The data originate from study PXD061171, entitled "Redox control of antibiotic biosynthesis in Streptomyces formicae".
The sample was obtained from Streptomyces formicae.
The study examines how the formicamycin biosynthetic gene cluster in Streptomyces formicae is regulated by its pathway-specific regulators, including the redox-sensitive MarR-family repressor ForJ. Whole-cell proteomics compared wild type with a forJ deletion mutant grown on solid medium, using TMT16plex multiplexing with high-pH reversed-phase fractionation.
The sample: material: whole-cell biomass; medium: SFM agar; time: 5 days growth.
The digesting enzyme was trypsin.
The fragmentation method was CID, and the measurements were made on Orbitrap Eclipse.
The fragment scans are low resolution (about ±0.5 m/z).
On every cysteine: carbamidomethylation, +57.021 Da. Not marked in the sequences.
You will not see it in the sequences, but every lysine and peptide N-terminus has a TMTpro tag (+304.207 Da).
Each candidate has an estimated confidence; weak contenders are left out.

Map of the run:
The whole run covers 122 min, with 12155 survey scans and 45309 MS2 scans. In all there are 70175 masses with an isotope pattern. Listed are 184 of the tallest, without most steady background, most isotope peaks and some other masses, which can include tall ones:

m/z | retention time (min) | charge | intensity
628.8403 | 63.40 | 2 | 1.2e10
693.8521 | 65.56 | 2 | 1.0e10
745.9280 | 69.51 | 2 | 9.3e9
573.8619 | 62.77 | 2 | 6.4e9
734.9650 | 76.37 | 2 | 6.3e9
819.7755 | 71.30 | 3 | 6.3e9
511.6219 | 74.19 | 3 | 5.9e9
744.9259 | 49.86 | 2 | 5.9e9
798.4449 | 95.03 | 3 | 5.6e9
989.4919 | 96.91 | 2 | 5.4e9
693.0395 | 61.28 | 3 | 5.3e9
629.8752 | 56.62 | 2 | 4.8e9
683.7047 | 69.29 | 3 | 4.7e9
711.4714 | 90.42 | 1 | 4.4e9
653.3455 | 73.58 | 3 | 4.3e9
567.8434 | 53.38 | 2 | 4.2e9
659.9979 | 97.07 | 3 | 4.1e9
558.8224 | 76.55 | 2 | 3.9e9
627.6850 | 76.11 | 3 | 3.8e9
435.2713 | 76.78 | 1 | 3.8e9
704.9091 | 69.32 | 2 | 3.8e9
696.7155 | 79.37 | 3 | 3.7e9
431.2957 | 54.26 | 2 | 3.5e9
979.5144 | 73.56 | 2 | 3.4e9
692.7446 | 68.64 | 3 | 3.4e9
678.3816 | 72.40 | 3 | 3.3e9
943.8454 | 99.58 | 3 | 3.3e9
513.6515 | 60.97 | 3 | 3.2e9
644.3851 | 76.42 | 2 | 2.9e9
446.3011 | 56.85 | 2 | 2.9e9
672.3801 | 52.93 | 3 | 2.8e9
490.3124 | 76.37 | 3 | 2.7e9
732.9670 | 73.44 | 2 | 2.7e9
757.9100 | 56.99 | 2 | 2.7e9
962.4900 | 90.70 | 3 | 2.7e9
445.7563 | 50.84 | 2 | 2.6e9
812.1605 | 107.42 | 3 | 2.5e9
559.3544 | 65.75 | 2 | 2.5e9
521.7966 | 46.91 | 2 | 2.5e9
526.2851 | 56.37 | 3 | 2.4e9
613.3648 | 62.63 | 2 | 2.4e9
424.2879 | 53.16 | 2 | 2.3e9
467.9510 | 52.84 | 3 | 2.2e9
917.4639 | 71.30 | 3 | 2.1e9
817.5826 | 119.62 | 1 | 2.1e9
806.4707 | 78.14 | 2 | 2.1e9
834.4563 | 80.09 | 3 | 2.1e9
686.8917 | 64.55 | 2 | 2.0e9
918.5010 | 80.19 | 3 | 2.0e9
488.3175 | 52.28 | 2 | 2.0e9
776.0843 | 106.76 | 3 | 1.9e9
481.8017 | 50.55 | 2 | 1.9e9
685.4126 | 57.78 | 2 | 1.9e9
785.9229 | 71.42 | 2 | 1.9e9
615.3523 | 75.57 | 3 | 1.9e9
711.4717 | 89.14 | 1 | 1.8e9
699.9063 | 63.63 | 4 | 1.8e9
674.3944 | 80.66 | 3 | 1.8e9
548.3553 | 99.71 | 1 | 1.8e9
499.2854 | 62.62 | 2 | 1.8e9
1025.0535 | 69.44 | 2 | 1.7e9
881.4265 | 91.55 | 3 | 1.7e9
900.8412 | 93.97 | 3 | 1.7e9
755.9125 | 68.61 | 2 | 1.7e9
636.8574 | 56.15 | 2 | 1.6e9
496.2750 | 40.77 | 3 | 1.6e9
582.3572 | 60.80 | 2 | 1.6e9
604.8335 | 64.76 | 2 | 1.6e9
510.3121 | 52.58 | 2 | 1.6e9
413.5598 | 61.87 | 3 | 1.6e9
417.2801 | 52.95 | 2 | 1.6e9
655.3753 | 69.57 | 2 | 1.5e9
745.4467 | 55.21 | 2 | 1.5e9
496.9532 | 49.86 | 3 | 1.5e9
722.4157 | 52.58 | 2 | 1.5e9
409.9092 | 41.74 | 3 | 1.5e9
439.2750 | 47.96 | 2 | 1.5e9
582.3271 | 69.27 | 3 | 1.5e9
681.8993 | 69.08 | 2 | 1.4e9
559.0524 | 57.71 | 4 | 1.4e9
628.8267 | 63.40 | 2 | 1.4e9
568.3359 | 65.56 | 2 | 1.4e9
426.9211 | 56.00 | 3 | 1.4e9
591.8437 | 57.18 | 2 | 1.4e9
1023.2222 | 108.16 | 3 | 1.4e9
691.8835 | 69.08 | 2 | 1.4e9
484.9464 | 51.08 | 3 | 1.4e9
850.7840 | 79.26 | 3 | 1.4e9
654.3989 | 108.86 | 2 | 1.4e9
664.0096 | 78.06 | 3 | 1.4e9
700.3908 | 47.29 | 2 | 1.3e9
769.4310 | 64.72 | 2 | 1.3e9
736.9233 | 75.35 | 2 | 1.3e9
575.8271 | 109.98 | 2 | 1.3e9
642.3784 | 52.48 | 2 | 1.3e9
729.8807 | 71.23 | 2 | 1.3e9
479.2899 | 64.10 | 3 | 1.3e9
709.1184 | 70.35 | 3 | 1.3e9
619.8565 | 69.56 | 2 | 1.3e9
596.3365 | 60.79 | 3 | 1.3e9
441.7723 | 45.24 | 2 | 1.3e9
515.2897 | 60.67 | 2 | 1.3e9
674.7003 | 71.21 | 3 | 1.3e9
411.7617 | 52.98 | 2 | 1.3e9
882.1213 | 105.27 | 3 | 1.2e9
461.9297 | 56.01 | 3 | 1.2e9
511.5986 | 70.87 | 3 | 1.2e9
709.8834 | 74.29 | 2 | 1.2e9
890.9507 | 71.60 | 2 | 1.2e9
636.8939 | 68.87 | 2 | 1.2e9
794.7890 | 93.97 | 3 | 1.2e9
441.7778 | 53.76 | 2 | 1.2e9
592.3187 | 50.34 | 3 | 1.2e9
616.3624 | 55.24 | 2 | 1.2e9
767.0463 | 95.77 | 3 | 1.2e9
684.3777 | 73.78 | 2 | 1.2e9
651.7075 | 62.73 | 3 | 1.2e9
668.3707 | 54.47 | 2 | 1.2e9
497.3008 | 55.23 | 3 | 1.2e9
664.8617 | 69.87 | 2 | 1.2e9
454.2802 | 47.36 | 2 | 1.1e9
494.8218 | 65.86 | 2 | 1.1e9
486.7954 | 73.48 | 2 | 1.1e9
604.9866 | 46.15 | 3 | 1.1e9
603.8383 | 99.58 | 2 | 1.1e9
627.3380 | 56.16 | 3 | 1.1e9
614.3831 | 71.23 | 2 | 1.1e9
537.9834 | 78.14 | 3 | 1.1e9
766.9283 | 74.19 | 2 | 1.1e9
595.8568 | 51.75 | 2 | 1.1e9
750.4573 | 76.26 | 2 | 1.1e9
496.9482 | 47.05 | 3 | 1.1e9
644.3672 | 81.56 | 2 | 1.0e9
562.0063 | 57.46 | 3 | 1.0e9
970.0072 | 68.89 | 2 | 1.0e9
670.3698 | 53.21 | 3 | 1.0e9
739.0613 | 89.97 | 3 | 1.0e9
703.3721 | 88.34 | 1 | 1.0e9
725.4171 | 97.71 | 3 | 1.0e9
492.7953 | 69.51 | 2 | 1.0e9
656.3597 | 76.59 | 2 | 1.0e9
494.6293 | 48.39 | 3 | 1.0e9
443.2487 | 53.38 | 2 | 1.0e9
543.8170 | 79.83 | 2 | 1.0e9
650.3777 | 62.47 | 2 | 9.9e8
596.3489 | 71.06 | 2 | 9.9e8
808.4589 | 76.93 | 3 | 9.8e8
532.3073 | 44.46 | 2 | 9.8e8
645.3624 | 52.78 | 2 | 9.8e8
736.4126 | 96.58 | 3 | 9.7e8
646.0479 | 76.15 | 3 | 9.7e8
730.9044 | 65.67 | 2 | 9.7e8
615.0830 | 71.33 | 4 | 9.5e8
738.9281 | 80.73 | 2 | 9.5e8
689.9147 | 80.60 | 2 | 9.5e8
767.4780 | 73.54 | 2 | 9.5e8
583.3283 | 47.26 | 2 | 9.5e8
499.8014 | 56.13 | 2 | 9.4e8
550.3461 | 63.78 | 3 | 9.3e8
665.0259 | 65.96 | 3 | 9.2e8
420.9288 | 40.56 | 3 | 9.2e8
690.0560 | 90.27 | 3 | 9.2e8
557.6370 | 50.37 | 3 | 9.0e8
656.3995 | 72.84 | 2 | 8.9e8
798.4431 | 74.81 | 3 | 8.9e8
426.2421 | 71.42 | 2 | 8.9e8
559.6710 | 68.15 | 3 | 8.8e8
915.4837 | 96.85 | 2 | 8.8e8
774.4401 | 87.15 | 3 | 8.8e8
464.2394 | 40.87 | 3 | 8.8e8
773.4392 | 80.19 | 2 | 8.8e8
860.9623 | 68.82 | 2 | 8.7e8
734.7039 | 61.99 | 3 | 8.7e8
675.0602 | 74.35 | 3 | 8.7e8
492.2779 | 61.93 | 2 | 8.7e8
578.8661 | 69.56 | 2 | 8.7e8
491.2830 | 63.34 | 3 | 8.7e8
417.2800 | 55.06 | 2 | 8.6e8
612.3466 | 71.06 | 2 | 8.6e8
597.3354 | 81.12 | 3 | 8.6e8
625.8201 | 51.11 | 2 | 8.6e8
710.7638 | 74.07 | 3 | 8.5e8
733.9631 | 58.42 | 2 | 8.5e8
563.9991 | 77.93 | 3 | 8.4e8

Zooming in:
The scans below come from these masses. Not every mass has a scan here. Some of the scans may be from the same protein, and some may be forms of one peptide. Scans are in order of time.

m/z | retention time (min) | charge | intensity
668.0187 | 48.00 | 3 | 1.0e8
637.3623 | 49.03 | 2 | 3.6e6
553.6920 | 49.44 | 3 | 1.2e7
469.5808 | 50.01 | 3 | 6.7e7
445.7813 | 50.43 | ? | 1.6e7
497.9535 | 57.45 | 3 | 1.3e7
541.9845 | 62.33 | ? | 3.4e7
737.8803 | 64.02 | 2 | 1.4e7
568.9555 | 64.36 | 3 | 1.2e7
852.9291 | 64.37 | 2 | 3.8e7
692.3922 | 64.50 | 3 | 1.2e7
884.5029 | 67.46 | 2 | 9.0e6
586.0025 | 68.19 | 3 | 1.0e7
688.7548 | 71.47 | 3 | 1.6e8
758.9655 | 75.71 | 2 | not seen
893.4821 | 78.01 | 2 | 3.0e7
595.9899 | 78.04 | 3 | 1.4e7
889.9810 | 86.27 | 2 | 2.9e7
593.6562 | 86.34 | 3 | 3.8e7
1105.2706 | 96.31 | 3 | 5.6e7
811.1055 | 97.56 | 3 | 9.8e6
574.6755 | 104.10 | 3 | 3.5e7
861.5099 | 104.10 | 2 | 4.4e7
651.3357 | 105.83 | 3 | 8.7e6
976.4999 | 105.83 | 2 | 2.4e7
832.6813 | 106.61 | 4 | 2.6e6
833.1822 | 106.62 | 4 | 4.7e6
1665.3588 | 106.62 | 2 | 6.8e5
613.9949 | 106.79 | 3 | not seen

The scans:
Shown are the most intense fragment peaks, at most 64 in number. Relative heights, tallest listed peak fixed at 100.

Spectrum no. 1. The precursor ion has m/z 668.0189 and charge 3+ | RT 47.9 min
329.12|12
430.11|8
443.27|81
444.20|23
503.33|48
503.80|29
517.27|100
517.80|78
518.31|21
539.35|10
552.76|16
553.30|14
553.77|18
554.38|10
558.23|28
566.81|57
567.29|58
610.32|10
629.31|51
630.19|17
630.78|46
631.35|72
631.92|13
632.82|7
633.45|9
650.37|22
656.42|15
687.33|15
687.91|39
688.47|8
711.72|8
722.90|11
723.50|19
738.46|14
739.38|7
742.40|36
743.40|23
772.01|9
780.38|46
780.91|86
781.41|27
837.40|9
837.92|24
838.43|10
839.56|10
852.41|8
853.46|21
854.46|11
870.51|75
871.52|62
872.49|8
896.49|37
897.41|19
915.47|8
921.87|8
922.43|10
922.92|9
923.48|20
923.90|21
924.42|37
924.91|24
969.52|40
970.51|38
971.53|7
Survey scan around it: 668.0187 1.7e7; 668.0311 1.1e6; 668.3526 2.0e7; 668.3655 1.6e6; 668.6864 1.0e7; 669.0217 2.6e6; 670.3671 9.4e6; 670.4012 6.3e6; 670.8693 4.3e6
Proposed sequence: YAAQTGHVQIADNPGR
Conf.: almost certain
Next best: n/a
Source protein: Hydroxypyruvate isomerase (KY5_6539c, A0A291QJ56)
Peaks accounted for: {"329.12": "y3", "443.27": "y4", "558.23": "y5", "629.31": "y6", "742.40": "y7", "870.51": "y8", "969.52": "y9", "553.77": "y10++", "539.35": "b2", "610.32": "b3", "738.46": "b4", "896.49": "b6", "517.27": "b7++", "567.29": "b8++", "630.78": "b9++", "687.33": "b10++", "722.90": "b11++", "780.38": "b12++", "837.92": "b13++", "852.41": "y8-H2O", "853.46": "y8-NH3", "444.20": "y4 M+1", "630.19": "y6 M+1", "739.38": "b4 M+1", "854.46": "y8-NH3 M+1", "897.41": "b6 M+1"}

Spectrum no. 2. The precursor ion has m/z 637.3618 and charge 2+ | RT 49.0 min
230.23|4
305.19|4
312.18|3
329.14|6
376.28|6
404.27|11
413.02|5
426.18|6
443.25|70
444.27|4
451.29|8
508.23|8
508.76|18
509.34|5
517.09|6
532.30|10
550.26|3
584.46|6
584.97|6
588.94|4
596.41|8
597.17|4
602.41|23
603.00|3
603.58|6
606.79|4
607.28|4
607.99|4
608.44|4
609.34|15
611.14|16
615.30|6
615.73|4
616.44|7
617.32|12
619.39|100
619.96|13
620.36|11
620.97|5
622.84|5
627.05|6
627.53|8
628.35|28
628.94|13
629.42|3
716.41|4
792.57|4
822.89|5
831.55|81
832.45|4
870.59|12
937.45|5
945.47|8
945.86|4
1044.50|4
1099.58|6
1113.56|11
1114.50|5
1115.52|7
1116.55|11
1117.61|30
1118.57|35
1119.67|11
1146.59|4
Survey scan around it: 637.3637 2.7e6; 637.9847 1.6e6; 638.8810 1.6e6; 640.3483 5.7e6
Relative to scan 1, the neutral mass is about 728.33 Da lighter. Shared peaks include scan 1's y3, y4 and y8.
Proposed sequence: VQIADNPGR
Conf.: almost certain
Next best: n/a
Source protein: Hydroxypyruvate isomerase (KY5_6539c, A0A291QJ56)
Peaks accounted for: {"329.14": "y3", "443.25": "y4", "870.59": "y8", "404.27": "b1", "532.30": "b2", "716.41": "b4", "831.55": "b5", "945.47": "b6", "1099.58": "b8", "312.18": "y3-NH3", "426.18": "y4-NH3", "611.14": "y6-H2O", "627.53": "b3-H2O", "376.28": "a1", "617.32": "a3", "444.27": "y4 M+1", "832.45": "b5 M+1"}

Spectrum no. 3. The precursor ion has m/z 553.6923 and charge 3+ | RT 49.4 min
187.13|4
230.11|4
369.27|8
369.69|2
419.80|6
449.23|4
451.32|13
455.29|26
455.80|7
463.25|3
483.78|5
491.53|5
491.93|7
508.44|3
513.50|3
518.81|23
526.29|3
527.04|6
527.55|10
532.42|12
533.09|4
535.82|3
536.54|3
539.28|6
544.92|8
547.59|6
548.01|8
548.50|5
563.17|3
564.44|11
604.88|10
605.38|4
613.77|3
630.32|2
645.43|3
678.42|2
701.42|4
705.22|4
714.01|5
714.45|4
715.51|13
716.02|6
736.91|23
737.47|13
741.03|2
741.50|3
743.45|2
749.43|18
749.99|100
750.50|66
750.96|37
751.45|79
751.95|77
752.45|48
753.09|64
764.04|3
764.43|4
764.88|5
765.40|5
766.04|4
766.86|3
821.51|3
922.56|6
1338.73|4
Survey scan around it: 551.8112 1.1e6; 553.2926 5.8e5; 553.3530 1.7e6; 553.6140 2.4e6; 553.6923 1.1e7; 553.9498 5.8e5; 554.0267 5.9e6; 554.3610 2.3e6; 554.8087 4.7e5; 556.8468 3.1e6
Proposed sequence: KTAGEIK
Conf.: almost certain
Next best: n/a
Source protein: Dihydrolipoyl dehydrogenase (KY5_2165, A0A291Q6R6)
Peaks accounted for: {"451.32": "y1", "564.44": "y2", "750.50": "y4", "922.56": "y6", "737.47": "b1", "369.27": "b1++", "419.80": "b2++", "455.29": "b3++", "483.78": "b4++", "604.88": "b6++"}

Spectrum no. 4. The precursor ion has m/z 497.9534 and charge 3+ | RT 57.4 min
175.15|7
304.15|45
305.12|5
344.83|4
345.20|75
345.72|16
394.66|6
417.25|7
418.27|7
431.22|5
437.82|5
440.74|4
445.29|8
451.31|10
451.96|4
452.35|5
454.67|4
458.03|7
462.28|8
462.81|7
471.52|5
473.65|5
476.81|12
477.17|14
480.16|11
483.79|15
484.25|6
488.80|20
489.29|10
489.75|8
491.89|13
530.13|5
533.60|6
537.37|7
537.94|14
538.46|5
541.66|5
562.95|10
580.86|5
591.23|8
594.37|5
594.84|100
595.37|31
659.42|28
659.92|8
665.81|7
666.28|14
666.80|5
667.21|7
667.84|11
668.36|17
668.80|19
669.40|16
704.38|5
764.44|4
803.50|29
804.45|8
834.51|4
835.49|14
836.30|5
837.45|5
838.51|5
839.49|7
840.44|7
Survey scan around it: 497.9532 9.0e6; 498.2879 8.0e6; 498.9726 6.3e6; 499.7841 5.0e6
Proposed sequence: RIDVLSAEER
Conf.: highly likely
Next best: n/a
Source protein: Siderophore biosynthesis non-ribosomal peptide synthetase modules, Bacillibactin synthetase component F (KY5_0656c, A0A291Q2H8)
Peaks accounted for: {"175.15": "y1", "304.15": "y2", "591.23": "y5", "704.38": "y6", "803.50": "y7", "345.20": "b3++", "594.84": "b8++", "659.42": "b9++", "804.45": "y7 M+1"}

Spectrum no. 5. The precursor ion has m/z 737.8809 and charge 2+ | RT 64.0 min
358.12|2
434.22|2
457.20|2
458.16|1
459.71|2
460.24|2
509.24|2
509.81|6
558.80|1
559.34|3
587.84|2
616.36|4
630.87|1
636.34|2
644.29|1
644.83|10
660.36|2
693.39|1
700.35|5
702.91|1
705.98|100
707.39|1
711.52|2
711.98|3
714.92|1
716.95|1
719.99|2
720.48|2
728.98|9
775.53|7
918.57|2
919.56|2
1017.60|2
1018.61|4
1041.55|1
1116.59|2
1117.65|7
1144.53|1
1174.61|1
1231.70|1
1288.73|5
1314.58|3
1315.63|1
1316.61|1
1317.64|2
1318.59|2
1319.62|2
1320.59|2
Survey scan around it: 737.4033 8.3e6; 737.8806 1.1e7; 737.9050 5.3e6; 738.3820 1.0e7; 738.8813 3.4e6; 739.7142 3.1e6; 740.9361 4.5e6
Proposed sequence: ELLDM[Oxidation]YGGTR
Conf.: highly likely
Next best: n/a
Source protein: Putative serine/threonine phosphatase (KY5_4006, A0A291QC24)
Peaks accounted for: {"700.35": "y6", "775.53": "b4", "728.98": "p-H2O++"}

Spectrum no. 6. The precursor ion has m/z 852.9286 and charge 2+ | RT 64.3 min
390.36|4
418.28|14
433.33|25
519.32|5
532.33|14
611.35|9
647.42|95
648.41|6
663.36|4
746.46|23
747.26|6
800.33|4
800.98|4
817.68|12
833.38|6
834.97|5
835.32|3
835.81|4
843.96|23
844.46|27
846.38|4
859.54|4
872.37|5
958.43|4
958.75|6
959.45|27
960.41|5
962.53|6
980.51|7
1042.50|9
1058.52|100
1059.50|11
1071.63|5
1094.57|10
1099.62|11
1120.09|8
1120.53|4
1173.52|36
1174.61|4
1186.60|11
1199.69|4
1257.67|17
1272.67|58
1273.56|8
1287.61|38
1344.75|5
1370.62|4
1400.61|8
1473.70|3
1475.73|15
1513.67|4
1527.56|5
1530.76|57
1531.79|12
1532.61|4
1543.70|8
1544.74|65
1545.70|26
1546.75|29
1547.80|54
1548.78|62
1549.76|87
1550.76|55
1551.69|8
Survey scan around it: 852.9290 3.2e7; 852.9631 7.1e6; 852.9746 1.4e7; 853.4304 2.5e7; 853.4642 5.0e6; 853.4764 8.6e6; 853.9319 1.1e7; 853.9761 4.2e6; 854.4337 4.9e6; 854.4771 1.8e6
Proposed sequence: QVDVSFNYSADR
Conf.: almost certain
Next best: n/a
Source protein: Chaperone protein DnaK (KY5_6294c, A0A291QIA0)
Peaks accounted for: {"611.35": "y5", "872.37": "y7", "959.45": "y8", "1058.52": "y9", "1173.52": "y10", "1272.67": "y11", "433.33": "b1", "532.33": "b2", "647.42": "b3", "746.46": "b4", "833.38": "b5", "980.51": "b6", "1094.57": "b7", "1257.67": "b8", "1344.75": "b9", "1530.76": "b11", "962.53": "b6-H2O", "1513.67": "b11-NH3", "843.96": "p-H2O++", "648.41": "b3 M+1", "747.26": "b4 M+1", "960.41": "y8 M+1", "1059.50": "y9 M+1", "1174.61": "y10 M+1", "1273.56": "y11 M+1", "1531.79": "b11 M+1"}

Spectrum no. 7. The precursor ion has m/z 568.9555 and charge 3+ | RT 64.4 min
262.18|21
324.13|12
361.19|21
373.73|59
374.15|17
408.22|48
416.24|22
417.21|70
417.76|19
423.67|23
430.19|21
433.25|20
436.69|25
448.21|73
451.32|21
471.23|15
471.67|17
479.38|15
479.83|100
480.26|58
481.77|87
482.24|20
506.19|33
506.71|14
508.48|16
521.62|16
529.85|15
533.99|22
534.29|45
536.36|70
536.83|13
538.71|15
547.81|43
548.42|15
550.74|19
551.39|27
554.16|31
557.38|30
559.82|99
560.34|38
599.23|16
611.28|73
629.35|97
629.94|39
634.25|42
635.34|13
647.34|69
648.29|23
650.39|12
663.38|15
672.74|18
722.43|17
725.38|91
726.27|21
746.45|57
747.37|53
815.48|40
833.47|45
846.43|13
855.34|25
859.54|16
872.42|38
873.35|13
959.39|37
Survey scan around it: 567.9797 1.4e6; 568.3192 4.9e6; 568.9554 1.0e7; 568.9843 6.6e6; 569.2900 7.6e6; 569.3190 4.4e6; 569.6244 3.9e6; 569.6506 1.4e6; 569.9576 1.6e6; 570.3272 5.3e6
Same neutral mass as scan 6, in a different charge state and at about the same time. The peaks in common include that scan's b1, b3, b4, b5, y5, y7 and y8.
Proposed sequence: QVDVSFNYSADR
Conf.: almost certain
Next best: n/a
Source protein: Chaperone protein DnaK (KY5_6294c, A0A291QIA0)
Peaks accounted for: {"361.19": "y3", "448.21": "y4", "611.28": "y5", "725.38": "y6", "872.42": "y7", "436.69": "y7++", "959.39": "y8", "480.26": "y8++", "529.85": "y9++", "433.25": "b1", "647.34": "b3", "746.45": "b4", "833.47": "b5", "547.81": "b7++", "430.19": "y4-H2O", "855.34": "y7-NH3", "815.48": "b5-H2O", "481.77": "b6-H2O++", "629.35": "b8++ or b3-H2O", "648.29": "b3 M+1", "726.27": "y6 M+1", "873.35": "y7 M+1"}

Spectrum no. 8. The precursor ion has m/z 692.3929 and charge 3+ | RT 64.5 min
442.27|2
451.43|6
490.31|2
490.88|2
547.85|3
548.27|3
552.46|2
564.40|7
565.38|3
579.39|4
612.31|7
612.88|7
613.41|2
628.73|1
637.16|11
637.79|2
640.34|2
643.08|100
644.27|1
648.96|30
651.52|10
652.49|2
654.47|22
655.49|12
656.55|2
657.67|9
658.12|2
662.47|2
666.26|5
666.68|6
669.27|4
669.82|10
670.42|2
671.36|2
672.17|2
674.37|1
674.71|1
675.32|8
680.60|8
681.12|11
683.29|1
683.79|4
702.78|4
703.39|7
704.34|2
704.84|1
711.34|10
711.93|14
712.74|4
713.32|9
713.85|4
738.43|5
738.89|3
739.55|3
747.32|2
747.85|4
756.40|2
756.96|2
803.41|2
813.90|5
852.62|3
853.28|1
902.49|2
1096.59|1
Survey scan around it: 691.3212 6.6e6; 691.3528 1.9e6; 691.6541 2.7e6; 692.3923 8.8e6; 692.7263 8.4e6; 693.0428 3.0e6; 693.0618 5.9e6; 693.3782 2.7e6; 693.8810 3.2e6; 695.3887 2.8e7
Proposed sequence: HLVPVEDENSSKL
Conf.: almost certain
Next best: n/a
Source protein: Dihydrolipoyl dehydrogenase (KY5_2165, A0A291Q6R6)
Peaks accounted for: {"564.40": "y2", "651.52": "y3", "738.43": "y4", "852.62": "y5", "711.34": "y10++", "654.47": "b3", "547.85": "b7++", "612.31": "b8++", "669.82": "b9++", "713.32": "b10++", "756.40": "b11++", "648.96": "b12+++", "643.08": "b12-H2O+++ or b12-NH3+++", "565.38": "y2 M+1", "652.49": "y3 M+1", "655.49": "b3 M+1"}

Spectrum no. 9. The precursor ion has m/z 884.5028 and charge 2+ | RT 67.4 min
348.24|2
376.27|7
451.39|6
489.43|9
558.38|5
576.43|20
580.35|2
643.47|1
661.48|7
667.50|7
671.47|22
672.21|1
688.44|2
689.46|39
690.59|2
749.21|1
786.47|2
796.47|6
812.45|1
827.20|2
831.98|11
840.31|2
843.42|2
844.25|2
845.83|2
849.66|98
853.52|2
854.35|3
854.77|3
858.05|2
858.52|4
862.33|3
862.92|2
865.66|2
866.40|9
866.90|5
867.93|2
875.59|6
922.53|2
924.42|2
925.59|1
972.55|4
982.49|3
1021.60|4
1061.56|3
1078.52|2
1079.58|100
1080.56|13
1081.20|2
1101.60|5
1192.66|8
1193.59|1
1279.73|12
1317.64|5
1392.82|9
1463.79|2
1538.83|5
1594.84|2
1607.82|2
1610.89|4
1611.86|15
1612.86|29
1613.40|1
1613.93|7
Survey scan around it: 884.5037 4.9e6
Proposed sequence: ALSIPGEESEK
Conf.: almost certain
Next best: n/a
Source protein: Hydroxypyruvate isomerase (KY5_6539c, A0A291QJ56)
Peaks accounted for: {"451.39": "y1", "580.35": "y2", "667.50": "y3", "796.47": "y4", "982.49": "y6", "1079.58": "y7", "1192.66": "y8", "1279.73": "y9", "1392.82": "y10", "376.27": "b1", "489.43": "b2", "576.43": "b3", "689.46": "b4", "972.55": "b7", "1101.60": "b8", "1317.64": "b10", "1061.56": "y7-H2O", "558.38": "b3-H2O", "671.47": "b4-H2O", "348.24": "a1", "661.48": "a4", "875.59": "p-H2O++", "690.59": "b4 M+1", "1080.56": "y7 M+1", "1193.59": "y8 M+1"}

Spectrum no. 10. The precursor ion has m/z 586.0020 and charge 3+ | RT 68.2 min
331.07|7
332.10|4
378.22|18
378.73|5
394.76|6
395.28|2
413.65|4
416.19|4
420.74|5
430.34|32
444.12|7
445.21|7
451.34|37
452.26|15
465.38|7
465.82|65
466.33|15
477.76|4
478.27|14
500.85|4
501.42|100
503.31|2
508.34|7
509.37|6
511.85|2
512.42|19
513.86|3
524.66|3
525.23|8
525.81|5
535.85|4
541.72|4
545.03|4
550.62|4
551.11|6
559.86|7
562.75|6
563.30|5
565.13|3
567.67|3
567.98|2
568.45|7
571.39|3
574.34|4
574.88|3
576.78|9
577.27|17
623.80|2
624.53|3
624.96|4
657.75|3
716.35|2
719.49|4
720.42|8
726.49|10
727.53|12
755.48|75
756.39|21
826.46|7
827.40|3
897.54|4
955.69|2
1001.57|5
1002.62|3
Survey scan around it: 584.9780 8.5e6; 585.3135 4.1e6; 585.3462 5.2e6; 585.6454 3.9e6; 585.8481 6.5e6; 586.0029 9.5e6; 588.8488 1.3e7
Proposed sequence: ALEAVAAAPESPVAR
Conf.: about even
Next best: n/a
Source protein: Siderophore biosynthesis non-ribosomal peptide synthetase modules, Bacillibactin synthetase component F (KY5_0656c, A0A291Q2H8), if the peptide is right
Peaks accounted for: {"755.48": "y7", "378.22": "y7++", "826.46": "y8", "897.54": "y9", "430.34": "b6++", "465.82": "b7++", "1001.57": "b8", "501.42": "b8++", "512.42": "y5-NH3", "756.39": "y7 M+1", "827.40": "y8 M+1", "1002.62": "b8 M+1"}

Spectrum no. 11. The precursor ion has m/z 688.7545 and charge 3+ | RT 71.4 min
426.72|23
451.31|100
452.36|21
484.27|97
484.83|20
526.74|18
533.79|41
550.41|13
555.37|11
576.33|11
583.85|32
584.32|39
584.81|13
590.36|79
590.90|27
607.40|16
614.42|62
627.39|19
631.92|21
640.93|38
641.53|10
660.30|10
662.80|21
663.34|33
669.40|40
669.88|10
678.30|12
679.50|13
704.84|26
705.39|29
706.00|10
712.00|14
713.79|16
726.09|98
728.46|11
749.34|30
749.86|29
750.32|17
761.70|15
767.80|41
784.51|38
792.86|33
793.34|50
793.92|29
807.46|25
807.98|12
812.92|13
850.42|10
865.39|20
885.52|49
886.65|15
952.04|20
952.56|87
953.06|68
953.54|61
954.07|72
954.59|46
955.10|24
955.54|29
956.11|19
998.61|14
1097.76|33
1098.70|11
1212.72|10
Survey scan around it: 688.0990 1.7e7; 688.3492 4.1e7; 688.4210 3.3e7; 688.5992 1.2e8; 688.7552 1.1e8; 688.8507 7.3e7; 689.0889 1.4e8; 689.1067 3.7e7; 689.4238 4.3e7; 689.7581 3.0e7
Proposed sequence: KDDVITGLYK
Conf.: almost certain
Next best: n/a
Source protein: Dihydrolipoyl dehydrogenase (KY5_2165, A0A291Q6R6)
Peaks accounted for: {"451.31": "y1", "614.42": "y2", "784.51": "y4", "885.52": "y5", "998.61": "y6", "1097.76": "y7", "1212.72": "y8", "426.72": "b2++", "484.27": "b3++", "533.79": "b4++", "590.36": "b5++", "640.93": "b6++", "669.40": "b7++", "726.09": "b8++", "807.46": "b9++", "631.92": "b6-H2O++", "452.36": "y1 M+1", "886.65": "y5 M+1", "1098.70": "y7 M+1"}

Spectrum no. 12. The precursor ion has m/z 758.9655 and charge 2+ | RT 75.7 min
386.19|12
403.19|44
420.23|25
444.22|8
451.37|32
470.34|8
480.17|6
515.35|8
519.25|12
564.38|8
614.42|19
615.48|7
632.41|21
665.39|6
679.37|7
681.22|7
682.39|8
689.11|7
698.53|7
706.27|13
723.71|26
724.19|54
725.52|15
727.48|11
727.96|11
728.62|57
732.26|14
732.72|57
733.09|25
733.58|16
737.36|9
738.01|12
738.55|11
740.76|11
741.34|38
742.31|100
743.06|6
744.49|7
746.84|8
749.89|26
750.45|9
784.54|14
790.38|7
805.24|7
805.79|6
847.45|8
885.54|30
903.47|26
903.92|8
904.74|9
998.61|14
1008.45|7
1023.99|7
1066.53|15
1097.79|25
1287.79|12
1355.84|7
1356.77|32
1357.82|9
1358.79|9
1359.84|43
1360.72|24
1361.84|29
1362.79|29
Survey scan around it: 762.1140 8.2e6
Against scan 11, the neutral mass is about 547.33 Da lighter. Shared peaks include that scan's y1, y4, y5, y6 and y7.
Proposed sequence: DVITGLYK
Conf.: almost certain
Next best: n/a
Source protein: Dihydrolipoyl dehydrogenase (KY5_2165, A0A291Q6R6)
Peaks accounted for: {"451.37": "y1", "727.48": "y3", "784.54": "y4", "885.54": "y5", "998.61": "y6", "1097.79": "y7", "420.23": "b1", "519.25": "b2", "632.41": "b3", "790.38": "b5", "903.47": "b6", "1066.53": "b7", "614.42": "y2 or b3-H2O", "749.89": "p-H2O++"}

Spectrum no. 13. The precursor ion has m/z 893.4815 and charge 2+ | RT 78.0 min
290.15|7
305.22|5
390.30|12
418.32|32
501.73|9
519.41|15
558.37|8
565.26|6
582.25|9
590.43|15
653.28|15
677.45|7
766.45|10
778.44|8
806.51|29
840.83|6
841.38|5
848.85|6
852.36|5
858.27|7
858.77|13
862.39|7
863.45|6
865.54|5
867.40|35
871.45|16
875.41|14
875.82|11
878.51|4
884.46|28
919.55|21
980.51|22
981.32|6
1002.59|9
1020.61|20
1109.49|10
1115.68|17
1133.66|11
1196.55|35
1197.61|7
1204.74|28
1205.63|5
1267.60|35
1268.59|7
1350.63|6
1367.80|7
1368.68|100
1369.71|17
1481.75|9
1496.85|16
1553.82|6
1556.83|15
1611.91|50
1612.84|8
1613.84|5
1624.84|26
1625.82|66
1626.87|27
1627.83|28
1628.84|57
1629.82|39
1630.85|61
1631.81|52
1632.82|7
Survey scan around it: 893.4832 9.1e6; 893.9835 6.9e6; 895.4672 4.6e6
Proposed sequence: LTASELTLAYEDR
Conf.: almost certain
Next best: n/a
Source protein: ABC-type Fe3+-siderophore transport system, ATPase component (KY5_3633, A0A291QAD3)
Peaks accounted for: {"290.15": "y2", "582.25": "y4", "653.28": "y5", "766.45": "y6", "867.40": "y7", "980.51": "y8", "1109.49": "y9", "1196.55": "y10", "1267.60": "y11", "1368.68": "y12", "418.32": "b1", "519.41": "b2", "590.43": "b3", "677.45": "b4", "806.51": "b5", "919.55": "b6", "1020.61": "b7", "1133.66": "b8", "1204.74": "b9", "1367.80": "b10", "1496.85": "b11", "1611.91": "b12", "565.26": "y4-NH3", "1350.63": "y12-H2O", "1002.59": "b7-H2O", "1115.68": "b8-H2O", "390.30": "a1", "778.44": "a5", "884.46": "p-H2O++", "981.32": "y8 M+1", "1197.61": "y10 M+1", "1205.63": "b9 M+1", "1268.59": "y11 M+1", "1369.71": "y12 M+1", "1612.84": "b12 M+1"}

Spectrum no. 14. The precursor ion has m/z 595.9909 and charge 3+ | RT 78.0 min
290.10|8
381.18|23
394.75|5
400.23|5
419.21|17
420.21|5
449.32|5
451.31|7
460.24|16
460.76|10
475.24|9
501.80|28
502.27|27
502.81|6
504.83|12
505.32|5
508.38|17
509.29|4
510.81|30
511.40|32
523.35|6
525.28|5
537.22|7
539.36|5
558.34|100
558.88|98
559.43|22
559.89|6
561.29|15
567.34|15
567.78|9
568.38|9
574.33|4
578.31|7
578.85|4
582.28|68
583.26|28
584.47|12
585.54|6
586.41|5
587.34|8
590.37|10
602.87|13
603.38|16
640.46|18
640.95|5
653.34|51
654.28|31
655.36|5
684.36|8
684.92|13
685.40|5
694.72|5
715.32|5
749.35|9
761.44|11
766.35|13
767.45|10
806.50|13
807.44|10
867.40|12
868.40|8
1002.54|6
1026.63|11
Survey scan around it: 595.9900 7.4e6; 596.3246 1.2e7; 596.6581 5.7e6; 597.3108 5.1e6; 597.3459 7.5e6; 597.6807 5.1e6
The same neutral mass as scan 13, at another charge and at about the same time. The peaks in common include that scan's b3, b5, y2, y4, y5, y6 and y7.
Proposed sequence: LTASELTLAYEDR
Conf.: almost certain
Next best: n/a
Source protein: ABC-type Fe3+-siderophore transport system, ATPase component (KY5_3633, A0A291QAD3)
Peaks accounted for: {"290.10": "y2", "419.21": "y3", "582.28": "y4", "653.34": "y5", "766.35": "y6", "867.40": "y7", "590.37": "b3", "806.50": "b5", "460.24": "b6++", "510.81": "b7++", "567.34": "b8++", "602.87": "b9++", "684.36": "b10++", "451.31": "b6-H2O++", "501.80": "b7-H2O++", "558.34": "b8-H2O++", "749.35": "y6-NH3 or b11++", "420.21": "y3 M+1", "583.26": "y4 M+1", "868.40": "y7 M+1"}

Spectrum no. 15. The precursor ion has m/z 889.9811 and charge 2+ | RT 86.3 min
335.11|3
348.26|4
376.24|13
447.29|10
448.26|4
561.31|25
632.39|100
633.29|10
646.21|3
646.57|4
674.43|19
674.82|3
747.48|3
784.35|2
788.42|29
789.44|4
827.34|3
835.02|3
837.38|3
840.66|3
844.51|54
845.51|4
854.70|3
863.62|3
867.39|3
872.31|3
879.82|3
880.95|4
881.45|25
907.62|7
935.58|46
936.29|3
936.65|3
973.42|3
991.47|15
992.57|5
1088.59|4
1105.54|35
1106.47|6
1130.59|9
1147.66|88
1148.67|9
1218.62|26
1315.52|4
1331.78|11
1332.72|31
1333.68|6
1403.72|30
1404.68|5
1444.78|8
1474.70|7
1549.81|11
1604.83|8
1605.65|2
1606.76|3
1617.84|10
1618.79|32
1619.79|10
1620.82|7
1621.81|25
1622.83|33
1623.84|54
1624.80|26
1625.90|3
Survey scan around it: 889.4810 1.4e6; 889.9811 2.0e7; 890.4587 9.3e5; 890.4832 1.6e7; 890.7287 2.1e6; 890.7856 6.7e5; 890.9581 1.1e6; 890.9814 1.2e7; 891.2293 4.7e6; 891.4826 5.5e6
Proposed sequence: AANINFPDALLCR
Conf.: almost certain
Next best: n/a
Source protein: NADPH:quinone oxidoreductase family protein (J4032_16190, A0ABY3WN13)
Peaks accounted for: {"335.11": "y2", "448.26": "y3", "632.39": "y5", "747.48": "y6", "844.51": "y7", "991.47": "y8", "1105.54": "y9", "1332.72": "y11", "1403.72": "y12", "376.24": "b1", "447.29": "b2", "674.43": "b4", "788.42": "b5", "935.58": "b6", "1147.66": "b8", "1331.78": "b10", "1444.78": "b11", "1604.83": "b12", "827.34": "y7-NH3", "973.42": "y8-H2O", "1088.59": "y9-NH3", "1130.59": "b8-NH3", "348.26": "a1", "907.62": "a6", "561.31": "y4 or b3", "1218.62": "y10 or b9", "880.95": "p-H2O++", "633.29": "y5 M+1", "789.44": "b5 M+1", "845.51": "y7 M+1", "992.57": "y8 M+1", "1106.47": "y9 M+1", "1148.67": "b8 M+1", "1333.68": "y11 M+1", "1404.68": "y12 M+1", "1605.65": "b12 M+1"}

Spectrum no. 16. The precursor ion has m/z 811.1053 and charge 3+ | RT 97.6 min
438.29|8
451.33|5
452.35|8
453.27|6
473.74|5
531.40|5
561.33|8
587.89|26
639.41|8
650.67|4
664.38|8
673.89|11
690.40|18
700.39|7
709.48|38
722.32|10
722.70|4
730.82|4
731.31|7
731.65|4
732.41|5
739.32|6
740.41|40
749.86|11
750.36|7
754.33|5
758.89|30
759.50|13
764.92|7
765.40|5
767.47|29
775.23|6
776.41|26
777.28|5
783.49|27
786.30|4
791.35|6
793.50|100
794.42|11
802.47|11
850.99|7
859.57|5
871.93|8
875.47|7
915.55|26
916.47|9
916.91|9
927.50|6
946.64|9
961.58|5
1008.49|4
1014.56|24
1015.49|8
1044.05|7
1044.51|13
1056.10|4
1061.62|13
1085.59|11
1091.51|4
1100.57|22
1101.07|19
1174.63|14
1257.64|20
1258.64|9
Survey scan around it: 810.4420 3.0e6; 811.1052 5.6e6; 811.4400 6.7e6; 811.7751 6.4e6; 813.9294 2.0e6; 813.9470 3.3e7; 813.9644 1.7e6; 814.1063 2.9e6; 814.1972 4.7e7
Proposed sequence: DLSGVVADIDGAVLADAEALGR
Conf.: highly likely
Next best: n/a
Source protein: 2-hydroxyhepta-2,4-diene-1,7-dioate isomerase (KY5_3012c, A0A291Q8A1)
Peaks accounted for: {"731.31": "y7", "802.47": "y8", "915.55": "y9", "1014.56": "y10", "1085.59": "y11", "1257.64": "y13", "776.41": "b5", "875.47": "b6", "946.64": "b7", "1061.62": "b8", "1174.63": "b9", "587.89": "b9++", "673.89": "b11++", "709.48": "b12++", "758.89": "b13++", "850.99": "b15++", "1008.49": "b18++", "1044.05": "b19++", "1100.57": "b20++", "700.39": "b12-H2O++", "749.86": "b13-H2O++", "777.28": "b5 M+1", "916.47": "y9 M+1", "1015.49": "y10 M+1", "1258.64": "y13 M+1"}

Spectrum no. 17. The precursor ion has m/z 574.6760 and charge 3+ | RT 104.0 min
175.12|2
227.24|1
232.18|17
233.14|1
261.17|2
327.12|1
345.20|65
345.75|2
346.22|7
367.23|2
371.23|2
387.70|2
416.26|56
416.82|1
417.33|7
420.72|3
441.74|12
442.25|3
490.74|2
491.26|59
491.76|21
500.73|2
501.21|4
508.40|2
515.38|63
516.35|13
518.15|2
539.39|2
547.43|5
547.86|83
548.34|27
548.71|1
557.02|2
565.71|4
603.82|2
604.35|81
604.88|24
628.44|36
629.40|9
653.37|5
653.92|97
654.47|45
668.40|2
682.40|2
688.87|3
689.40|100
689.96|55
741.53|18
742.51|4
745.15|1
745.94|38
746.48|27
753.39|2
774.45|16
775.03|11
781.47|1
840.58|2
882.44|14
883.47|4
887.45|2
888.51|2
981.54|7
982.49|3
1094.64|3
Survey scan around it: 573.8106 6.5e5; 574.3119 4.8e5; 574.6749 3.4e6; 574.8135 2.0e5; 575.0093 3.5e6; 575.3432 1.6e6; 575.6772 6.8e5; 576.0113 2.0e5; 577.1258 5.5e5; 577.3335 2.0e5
Proposed sequence: TFEAEVLLVAIGR
Conf.: almost certain
Next best: n/a
Source protein: Dihydrolipoyl dehydrogenase (KY5_2165, A0A291Q6R6)
Peaks accounted for: {"175.12": "y1", "232.18": "y2", "345.20": "y3", "416.26": "y4", "515.38": "y5", "628.44": "y6", "741.53": "y7", "371.23": "y7++", "840.58": "y8", "420.72": "y8++", "682.40": "b3", "753.39": "b4", "882.44": "b5", "441.74": "b5++", "981.54": "b6", "491.26": "b6++", "1094.64": "b7", "547.86": "b7++", "604.35": "b8++", "653.92": "b9++", "689.40": "b10++", "745.94": "b11++", "774.45": "b12++", "516.35": "y5 M+1", "629.40": "y6 M+1", "742.51": "y7 M+1", "883.47": "b5 M+1", "982.49": "b6 M+1"}

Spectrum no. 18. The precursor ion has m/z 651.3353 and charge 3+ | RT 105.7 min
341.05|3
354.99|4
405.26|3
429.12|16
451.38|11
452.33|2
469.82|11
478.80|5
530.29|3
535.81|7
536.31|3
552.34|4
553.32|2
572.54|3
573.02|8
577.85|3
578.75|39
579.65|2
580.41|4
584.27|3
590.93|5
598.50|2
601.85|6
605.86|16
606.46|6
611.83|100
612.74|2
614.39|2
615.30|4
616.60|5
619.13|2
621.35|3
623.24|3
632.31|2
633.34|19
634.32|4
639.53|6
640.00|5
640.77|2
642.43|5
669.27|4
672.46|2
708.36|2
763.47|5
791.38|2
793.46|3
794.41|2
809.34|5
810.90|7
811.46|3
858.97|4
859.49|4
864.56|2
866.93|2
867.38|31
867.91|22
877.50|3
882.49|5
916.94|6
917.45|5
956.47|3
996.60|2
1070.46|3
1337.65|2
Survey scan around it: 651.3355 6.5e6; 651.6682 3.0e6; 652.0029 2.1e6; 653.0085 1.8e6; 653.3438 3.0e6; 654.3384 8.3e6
Proposed sequence: NCETFNPLGPWLVT
Conf.: highly likely
Next best: n/a
Source protein: 2-hydroxyhepta-2,4-diene-1,7-dioate isomerase (KY5_3012c, A0A291Q8A1)
Peaks accounted for: {"615.30": "y5", "882.49": "y8", "996.60": "y9", "708.36": "b3", "809.34": "b4", "956.47": "b5", "1070.46": "b6", "584.27": "b7++", "1337.65": "b9", "810.90": "b11++", "867.38": "b12++", "916.94": "b13++", "791.38": "b4-H2O", "469.82": "b5-H2O++"}

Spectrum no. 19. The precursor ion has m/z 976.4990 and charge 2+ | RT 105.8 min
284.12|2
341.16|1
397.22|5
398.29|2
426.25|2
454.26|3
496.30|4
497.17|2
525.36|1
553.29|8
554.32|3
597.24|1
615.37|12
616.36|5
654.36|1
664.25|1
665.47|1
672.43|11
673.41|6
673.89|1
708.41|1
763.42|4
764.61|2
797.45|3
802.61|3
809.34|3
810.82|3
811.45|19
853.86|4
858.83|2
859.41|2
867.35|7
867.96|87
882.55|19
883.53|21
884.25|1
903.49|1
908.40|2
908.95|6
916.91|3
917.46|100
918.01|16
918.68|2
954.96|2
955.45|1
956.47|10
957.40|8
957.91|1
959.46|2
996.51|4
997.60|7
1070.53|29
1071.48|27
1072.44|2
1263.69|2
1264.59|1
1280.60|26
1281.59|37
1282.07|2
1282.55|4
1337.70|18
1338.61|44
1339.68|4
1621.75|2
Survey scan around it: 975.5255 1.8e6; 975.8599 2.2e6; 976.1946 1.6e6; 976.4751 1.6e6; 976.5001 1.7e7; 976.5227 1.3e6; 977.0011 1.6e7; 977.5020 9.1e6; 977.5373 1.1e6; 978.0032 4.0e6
The same neutral mass as scan 18, at another charge and at about the same time. Recurring here: that scan's b4, b5, b6, b9, y5, y8 and y9.
Proposed sequence: NCETFNPLGPWLVT
Conf.: highly likely
Next best: n/a
Source protein: 2-hydroxyhepta-2,4-diene-1,7-dioate isomerase (KY5_3012c, A0A291Q8A1)
Peaks accounted for: {"615.37": "y5", "672.43": "y6", "882.55": "y8", "996.51": "y9", "809.34": "b4", "956.47": "b5", "1070.53": "b6", "1280.60": "b8", "1337.70": "b9", "616.36": "y5 M+1", "673.41": "y6 M+1"}

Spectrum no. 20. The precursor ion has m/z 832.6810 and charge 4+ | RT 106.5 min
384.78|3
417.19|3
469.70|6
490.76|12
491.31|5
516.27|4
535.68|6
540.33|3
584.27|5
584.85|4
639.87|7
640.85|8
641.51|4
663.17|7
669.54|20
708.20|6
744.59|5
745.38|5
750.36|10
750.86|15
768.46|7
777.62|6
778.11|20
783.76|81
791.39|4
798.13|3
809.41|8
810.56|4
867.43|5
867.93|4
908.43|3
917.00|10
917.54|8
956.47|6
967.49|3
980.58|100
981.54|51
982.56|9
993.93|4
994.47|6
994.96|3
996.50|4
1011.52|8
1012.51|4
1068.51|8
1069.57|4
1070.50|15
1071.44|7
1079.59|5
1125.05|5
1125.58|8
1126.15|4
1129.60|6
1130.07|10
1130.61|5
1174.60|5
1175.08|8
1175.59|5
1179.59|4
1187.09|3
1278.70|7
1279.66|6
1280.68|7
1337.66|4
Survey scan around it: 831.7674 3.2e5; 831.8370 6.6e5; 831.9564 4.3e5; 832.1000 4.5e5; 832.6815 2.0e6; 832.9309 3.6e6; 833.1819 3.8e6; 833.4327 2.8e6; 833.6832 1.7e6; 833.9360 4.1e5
Relative to scan 18, this peptide measures about 1375.71 Da heavier. The peaks in common include scan 18's b4, b5, b6, b9 and b13++.
Proposed sequence: NCETFNPLGPWLVTADEVPDPQALALR
Conf.: highly likely
Next best: n/a
Source protein: 2-hydroxyhepta-2,4-diene-1,7-dioate isomerase (KY5_3012c, A0A291Q8A1)
Peaks accounted for: {"768.46": "y7", "384.78": "y7++", "980.58": "y9", "490.76": "y9++", "1079.59": "y10", "540.33": "y10++", "798.13": "y15++", "1130.07": "y21++", "809.41": "b4", "956.47": "b5", "1070.50": "b6", "1280.68": "b8", "640.85": "b8++", "1337.66": "b9", "669.54": "b9++", "917.00": "b13++", "967.49": "b14++", "1125.05": "b17++", "1174.60": "b18++", "791.39": "b4-H2O", "810.56": "b4 M+1", "981.54": "y9 M+1", "1071.44": "b6 M+1"}

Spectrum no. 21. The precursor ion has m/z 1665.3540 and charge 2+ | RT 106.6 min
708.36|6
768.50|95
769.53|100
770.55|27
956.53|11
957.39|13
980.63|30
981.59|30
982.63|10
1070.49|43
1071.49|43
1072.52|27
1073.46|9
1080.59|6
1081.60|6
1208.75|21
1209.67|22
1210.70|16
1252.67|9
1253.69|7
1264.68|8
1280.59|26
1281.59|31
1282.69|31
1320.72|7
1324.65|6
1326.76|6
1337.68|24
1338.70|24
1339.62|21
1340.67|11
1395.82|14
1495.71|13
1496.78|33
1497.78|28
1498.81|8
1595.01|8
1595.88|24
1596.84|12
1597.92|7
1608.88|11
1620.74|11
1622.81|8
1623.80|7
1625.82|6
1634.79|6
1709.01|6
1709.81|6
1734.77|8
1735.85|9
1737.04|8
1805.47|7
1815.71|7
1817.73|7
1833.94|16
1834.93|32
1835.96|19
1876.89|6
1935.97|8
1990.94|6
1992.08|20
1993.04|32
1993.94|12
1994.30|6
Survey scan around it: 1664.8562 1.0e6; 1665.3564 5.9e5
Proposed sequence: NCETFNPLGPWLVTADEVPDPQ[Deamidated]ALALR isolated at M+1
Conf.: highly likely
Next best: n/a
Source protein: 2-hydroxyhepta-2,4-diene-1,7-dioate isomerase (KY5_3012c, A0A291Q8A1)
Peaks accounted for: {"769.53": "y7", "981.59": "y9", "1080.59": "y10", "1209.67": "y11", "1324.65": "y12", "1395.82": "y13", "1496.78": "y14", "1595.88": "y15", "1709.01": "y16", "1992.08": "y18", "1081.60": "y20++", "708.36": "b3", "956.53": "b5", "1070.49": "b6", "1280.59": "b8", "1337.68": "b9", "1620.74": "b11", "1876.89": "y17-H2O", "1320.72": "b9-NH3", "1252.67": "a8", "770.55": "y7 M+1", "982.63": "y9 M+1", "1210.70": "y11 M+1", "1338.70": "b9 M+1", "1497.78": "y14 M+1", "1596.84": "y15 M+1"}

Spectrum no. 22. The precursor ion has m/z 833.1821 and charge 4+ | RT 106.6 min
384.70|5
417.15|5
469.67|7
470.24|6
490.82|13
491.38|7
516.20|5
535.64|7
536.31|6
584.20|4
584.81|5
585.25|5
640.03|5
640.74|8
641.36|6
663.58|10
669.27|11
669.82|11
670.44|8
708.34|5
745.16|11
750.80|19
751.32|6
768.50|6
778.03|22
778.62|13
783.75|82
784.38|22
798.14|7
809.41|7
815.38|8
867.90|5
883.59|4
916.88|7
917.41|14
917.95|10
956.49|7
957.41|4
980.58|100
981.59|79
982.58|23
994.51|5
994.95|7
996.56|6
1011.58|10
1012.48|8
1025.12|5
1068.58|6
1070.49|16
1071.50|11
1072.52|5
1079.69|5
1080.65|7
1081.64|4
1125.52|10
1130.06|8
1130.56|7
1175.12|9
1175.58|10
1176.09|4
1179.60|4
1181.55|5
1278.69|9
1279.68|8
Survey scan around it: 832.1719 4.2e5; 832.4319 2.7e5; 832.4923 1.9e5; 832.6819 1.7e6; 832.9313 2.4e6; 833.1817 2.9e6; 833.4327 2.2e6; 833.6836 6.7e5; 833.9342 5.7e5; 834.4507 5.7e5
Proposed sequence: NCETFNPLGPWLVTADEVPDPQALALR isolated at M+2
Conf.: more likely than not
Next best: NCETFN[Deamidated]PLGPWLVTADEVPDPQALALR isolated at M+1, less likely
Source protein: 2-hydroxyhepta-2,4-diene-1,7-dioate isomerase (KY5_3012c, A0A291Q8A1)
Peaks accounted for (best match): {"768.50": "y7", "883.59": "y8", "980.58": "y9", "490.82": "y9++", "1079.69": "y10", "798.14": "y15++", "708.34": "b3", "809.41": "b4", "956.49": "b5", "1070.49": "b6", "917.41": "b13++", "1125.52": "b17++", "957.41": "b5 M+1", "981.59": "y9 M+1", "1071.50": "b6 M+1"}

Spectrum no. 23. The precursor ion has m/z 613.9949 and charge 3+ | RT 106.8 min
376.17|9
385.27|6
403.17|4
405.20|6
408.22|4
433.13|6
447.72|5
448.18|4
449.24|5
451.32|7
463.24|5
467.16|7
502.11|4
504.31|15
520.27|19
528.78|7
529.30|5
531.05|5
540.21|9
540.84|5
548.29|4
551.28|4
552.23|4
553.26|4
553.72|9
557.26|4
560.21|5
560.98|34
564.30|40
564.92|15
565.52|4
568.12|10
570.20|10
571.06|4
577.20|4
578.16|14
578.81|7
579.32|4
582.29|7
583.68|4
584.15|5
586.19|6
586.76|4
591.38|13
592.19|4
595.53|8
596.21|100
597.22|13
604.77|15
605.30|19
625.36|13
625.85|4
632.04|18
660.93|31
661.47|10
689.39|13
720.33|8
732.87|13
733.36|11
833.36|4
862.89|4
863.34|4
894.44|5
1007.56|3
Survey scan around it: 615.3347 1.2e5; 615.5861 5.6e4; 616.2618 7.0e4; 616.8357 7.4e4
Proposed sequence: DVFVEIIEAGSPYP
Conf.: highly likely
Next best: n/a
Source protein: Chaperone protein DnaK (KY5_6294c, A0A291QIA0)
Peaks accounted for: {"376.17": "y3", "463.24": "y4", "520.27": "y5", "591.38": "y6", "720.33": "y7", "833.36": "y8", "894.44": "b5", "1007.56": "b6", "504.31": "b6++", "560.98": "b7++", "625.36": "b8++", "660.93": "b9++", "689.39": "b10++", "732.87": "b11++", "592.19": "y6 M+1"}

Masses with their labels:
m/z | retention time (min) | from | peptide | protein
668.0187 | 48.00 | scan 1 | YAAQTGHVQIADNPGR | Hydroxypyruvate isomerase (A0A291QJ56)
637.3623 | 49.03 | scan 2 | VQIADNPGR | Hydroxypyruvate isomerase (A0A291QJ56)
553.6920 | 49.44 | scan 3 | KTAGEIK | Dihydrolipoyl dehydrogenase (A0A291Q6R6)
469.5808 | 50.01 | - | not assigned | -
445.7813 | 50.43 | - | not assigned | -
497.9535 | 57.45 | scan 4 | RIDVLSAEER | Siderophore biosynthesis non-ribosomal peptide synthetase modules, Bacillibactin synthetase component F (A0A291Q2H8)
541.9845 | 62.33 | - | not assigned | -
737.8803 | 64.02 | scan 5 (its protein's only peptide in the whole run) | ELLDM[Oxidation]YGGTR | Putative serine/threonine phosphatase (A0A291QC24) (rests on one peptide)
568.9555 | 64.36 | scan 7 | QVDVSFNYSADR | Chaperone protein DnaK (A0A291QIA0)
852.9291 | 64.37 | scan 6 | QVDVSFNYSADR | Chaperone protein DnaK (A0A291QIA0)
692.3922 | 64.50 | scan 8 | HLVPVEDENSSKL | Dihydrolipoyl dehydrogenase (A0A291Q6R6)
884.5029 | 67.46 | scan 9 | ALSIPGEESEK | Hydroxypyruvate isomerase (A0A291QJ56)
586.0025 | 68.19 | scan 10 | ALEAVAAAPESPVAR (uncertain) | Siderophore biosynthesis non-ribosomal peptide synthetase modules, Bacillibactin synthetase component F (A0A291Q2H8), if the peptide is right
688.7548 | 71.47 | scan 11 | KDDVITGLYK | Dihydrolipoyl dehydrogenase (A0A291Q6R6)
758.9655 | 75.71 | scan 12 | DVITGLYK | Dihydrolipoyl dehydrogenase (A0A291Q6R6)
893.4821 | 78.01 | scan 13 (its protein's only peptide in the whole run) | LTASELTLAYEDR | ABC-type Fe3+-siderophore transport system, ATPase component (A0A291QAD3) (rests on one peptide)
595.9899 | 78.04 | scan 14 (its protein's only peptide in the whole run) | LTASELTLAYEDR | ABC-type Fe3+-siderophore transport system, ATPase component (A0A291QAD3) (rests on one peptide)
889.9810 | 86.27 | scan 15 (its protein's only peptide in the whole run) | AANINFPDALLCR | NADPH:quinone oxidoreductase family protein (A0ABY3WN13) (rests on one peptide)
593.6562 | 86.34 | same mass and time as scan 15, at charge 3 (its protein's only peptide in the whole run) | AANINFPDALLCR | NADPH:quinone oxidoreductase family protein (A0ABY3WN13) (rests on one peptide)
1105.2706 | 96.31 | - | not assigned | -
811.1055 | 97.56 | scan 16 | DLSGVVADIDGAVLADAEALGR | 2-hydroxyhepta-2,4-diene-1,7-dioate isomerase (A0A291Q8A1)
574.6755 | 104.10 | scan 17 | TFEAEVLLVAIGR | Dihydrolipoyl dehydrogenase (A0A291Q6R6)
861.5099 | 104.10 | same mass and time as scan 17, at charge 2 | TFEAEVLLVAIGR | Dihydrolipoyl dehydrogenase (A0A291Q6R6)
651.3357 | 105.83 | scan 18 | NCETFNPLGPWLVT | 2-hydroxyhepta-2,4-diene-1,7-dioate isomerase (A0A291Q8A1)
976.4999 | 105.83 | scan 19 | NCETFNPLGPWLVT | 2-hydroxyhepta-2,4-diene-1,7-dioate isomerase (A0A291Q8A1)
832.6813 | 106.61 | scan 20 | NCETFNPLGPWLVTADEVPDPQALALR | 2-hydroxyhepta-2,4-diene-1,7-dioate isomerase (A0A291Q8A1)
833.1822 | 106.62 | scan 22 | NCETFNPLGPWLVTADEVPDPQALALR isolated at M+2 (uncertain) | 2-hydroxyhepta-2,4-diene-1,7-dioate isomerase (A0A291Q8A1)
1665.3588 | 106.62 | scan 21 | NCETFNPLGPWLVTADEVPDPQ[Deamidated]ALALR isolated at M+1 | 2-hydroxyhepta-2,4-diene-1,7-dioate isomerase (A0A291Q8A1)
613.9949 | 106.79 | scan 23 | DVFVEIIEAGSPYP | Chaperone protein DnaK (A0A291QIA0)

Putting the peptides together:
- Scans 1, 2 and 9: 3 peptides of Hydroxypyruvate isomerase (KY5_6539c, A0A291QJ56). These scans cover residues 84-94 and 212-227 of its 279 residues.
- Scans 3, 8, 11, 12 and 17: 5 peptides of Dihydrolipoyl dehydrogenase (KY5_2165, A0A291Q6R6). These scans cover residues 91-100, 206-218, 255-267 and 387-393 of its 462 residues.
- Scans 6, 7 and 23: 2 peptides of Chaperone protein DnaK (KY5_6294c, A0A291QIA0). These scans cover residues 449-462 and 513-524 of its 713 residues.
- Scans 16, 18, 19, 20, 21 and 22: 3 peptides of 2-hydroxyhepta-2,4-diene-1,7-dioate isomerase (KY5_3012c, A0A291Q8A1). These scans cover residues 25-46 and 178-204 of its 285 residues.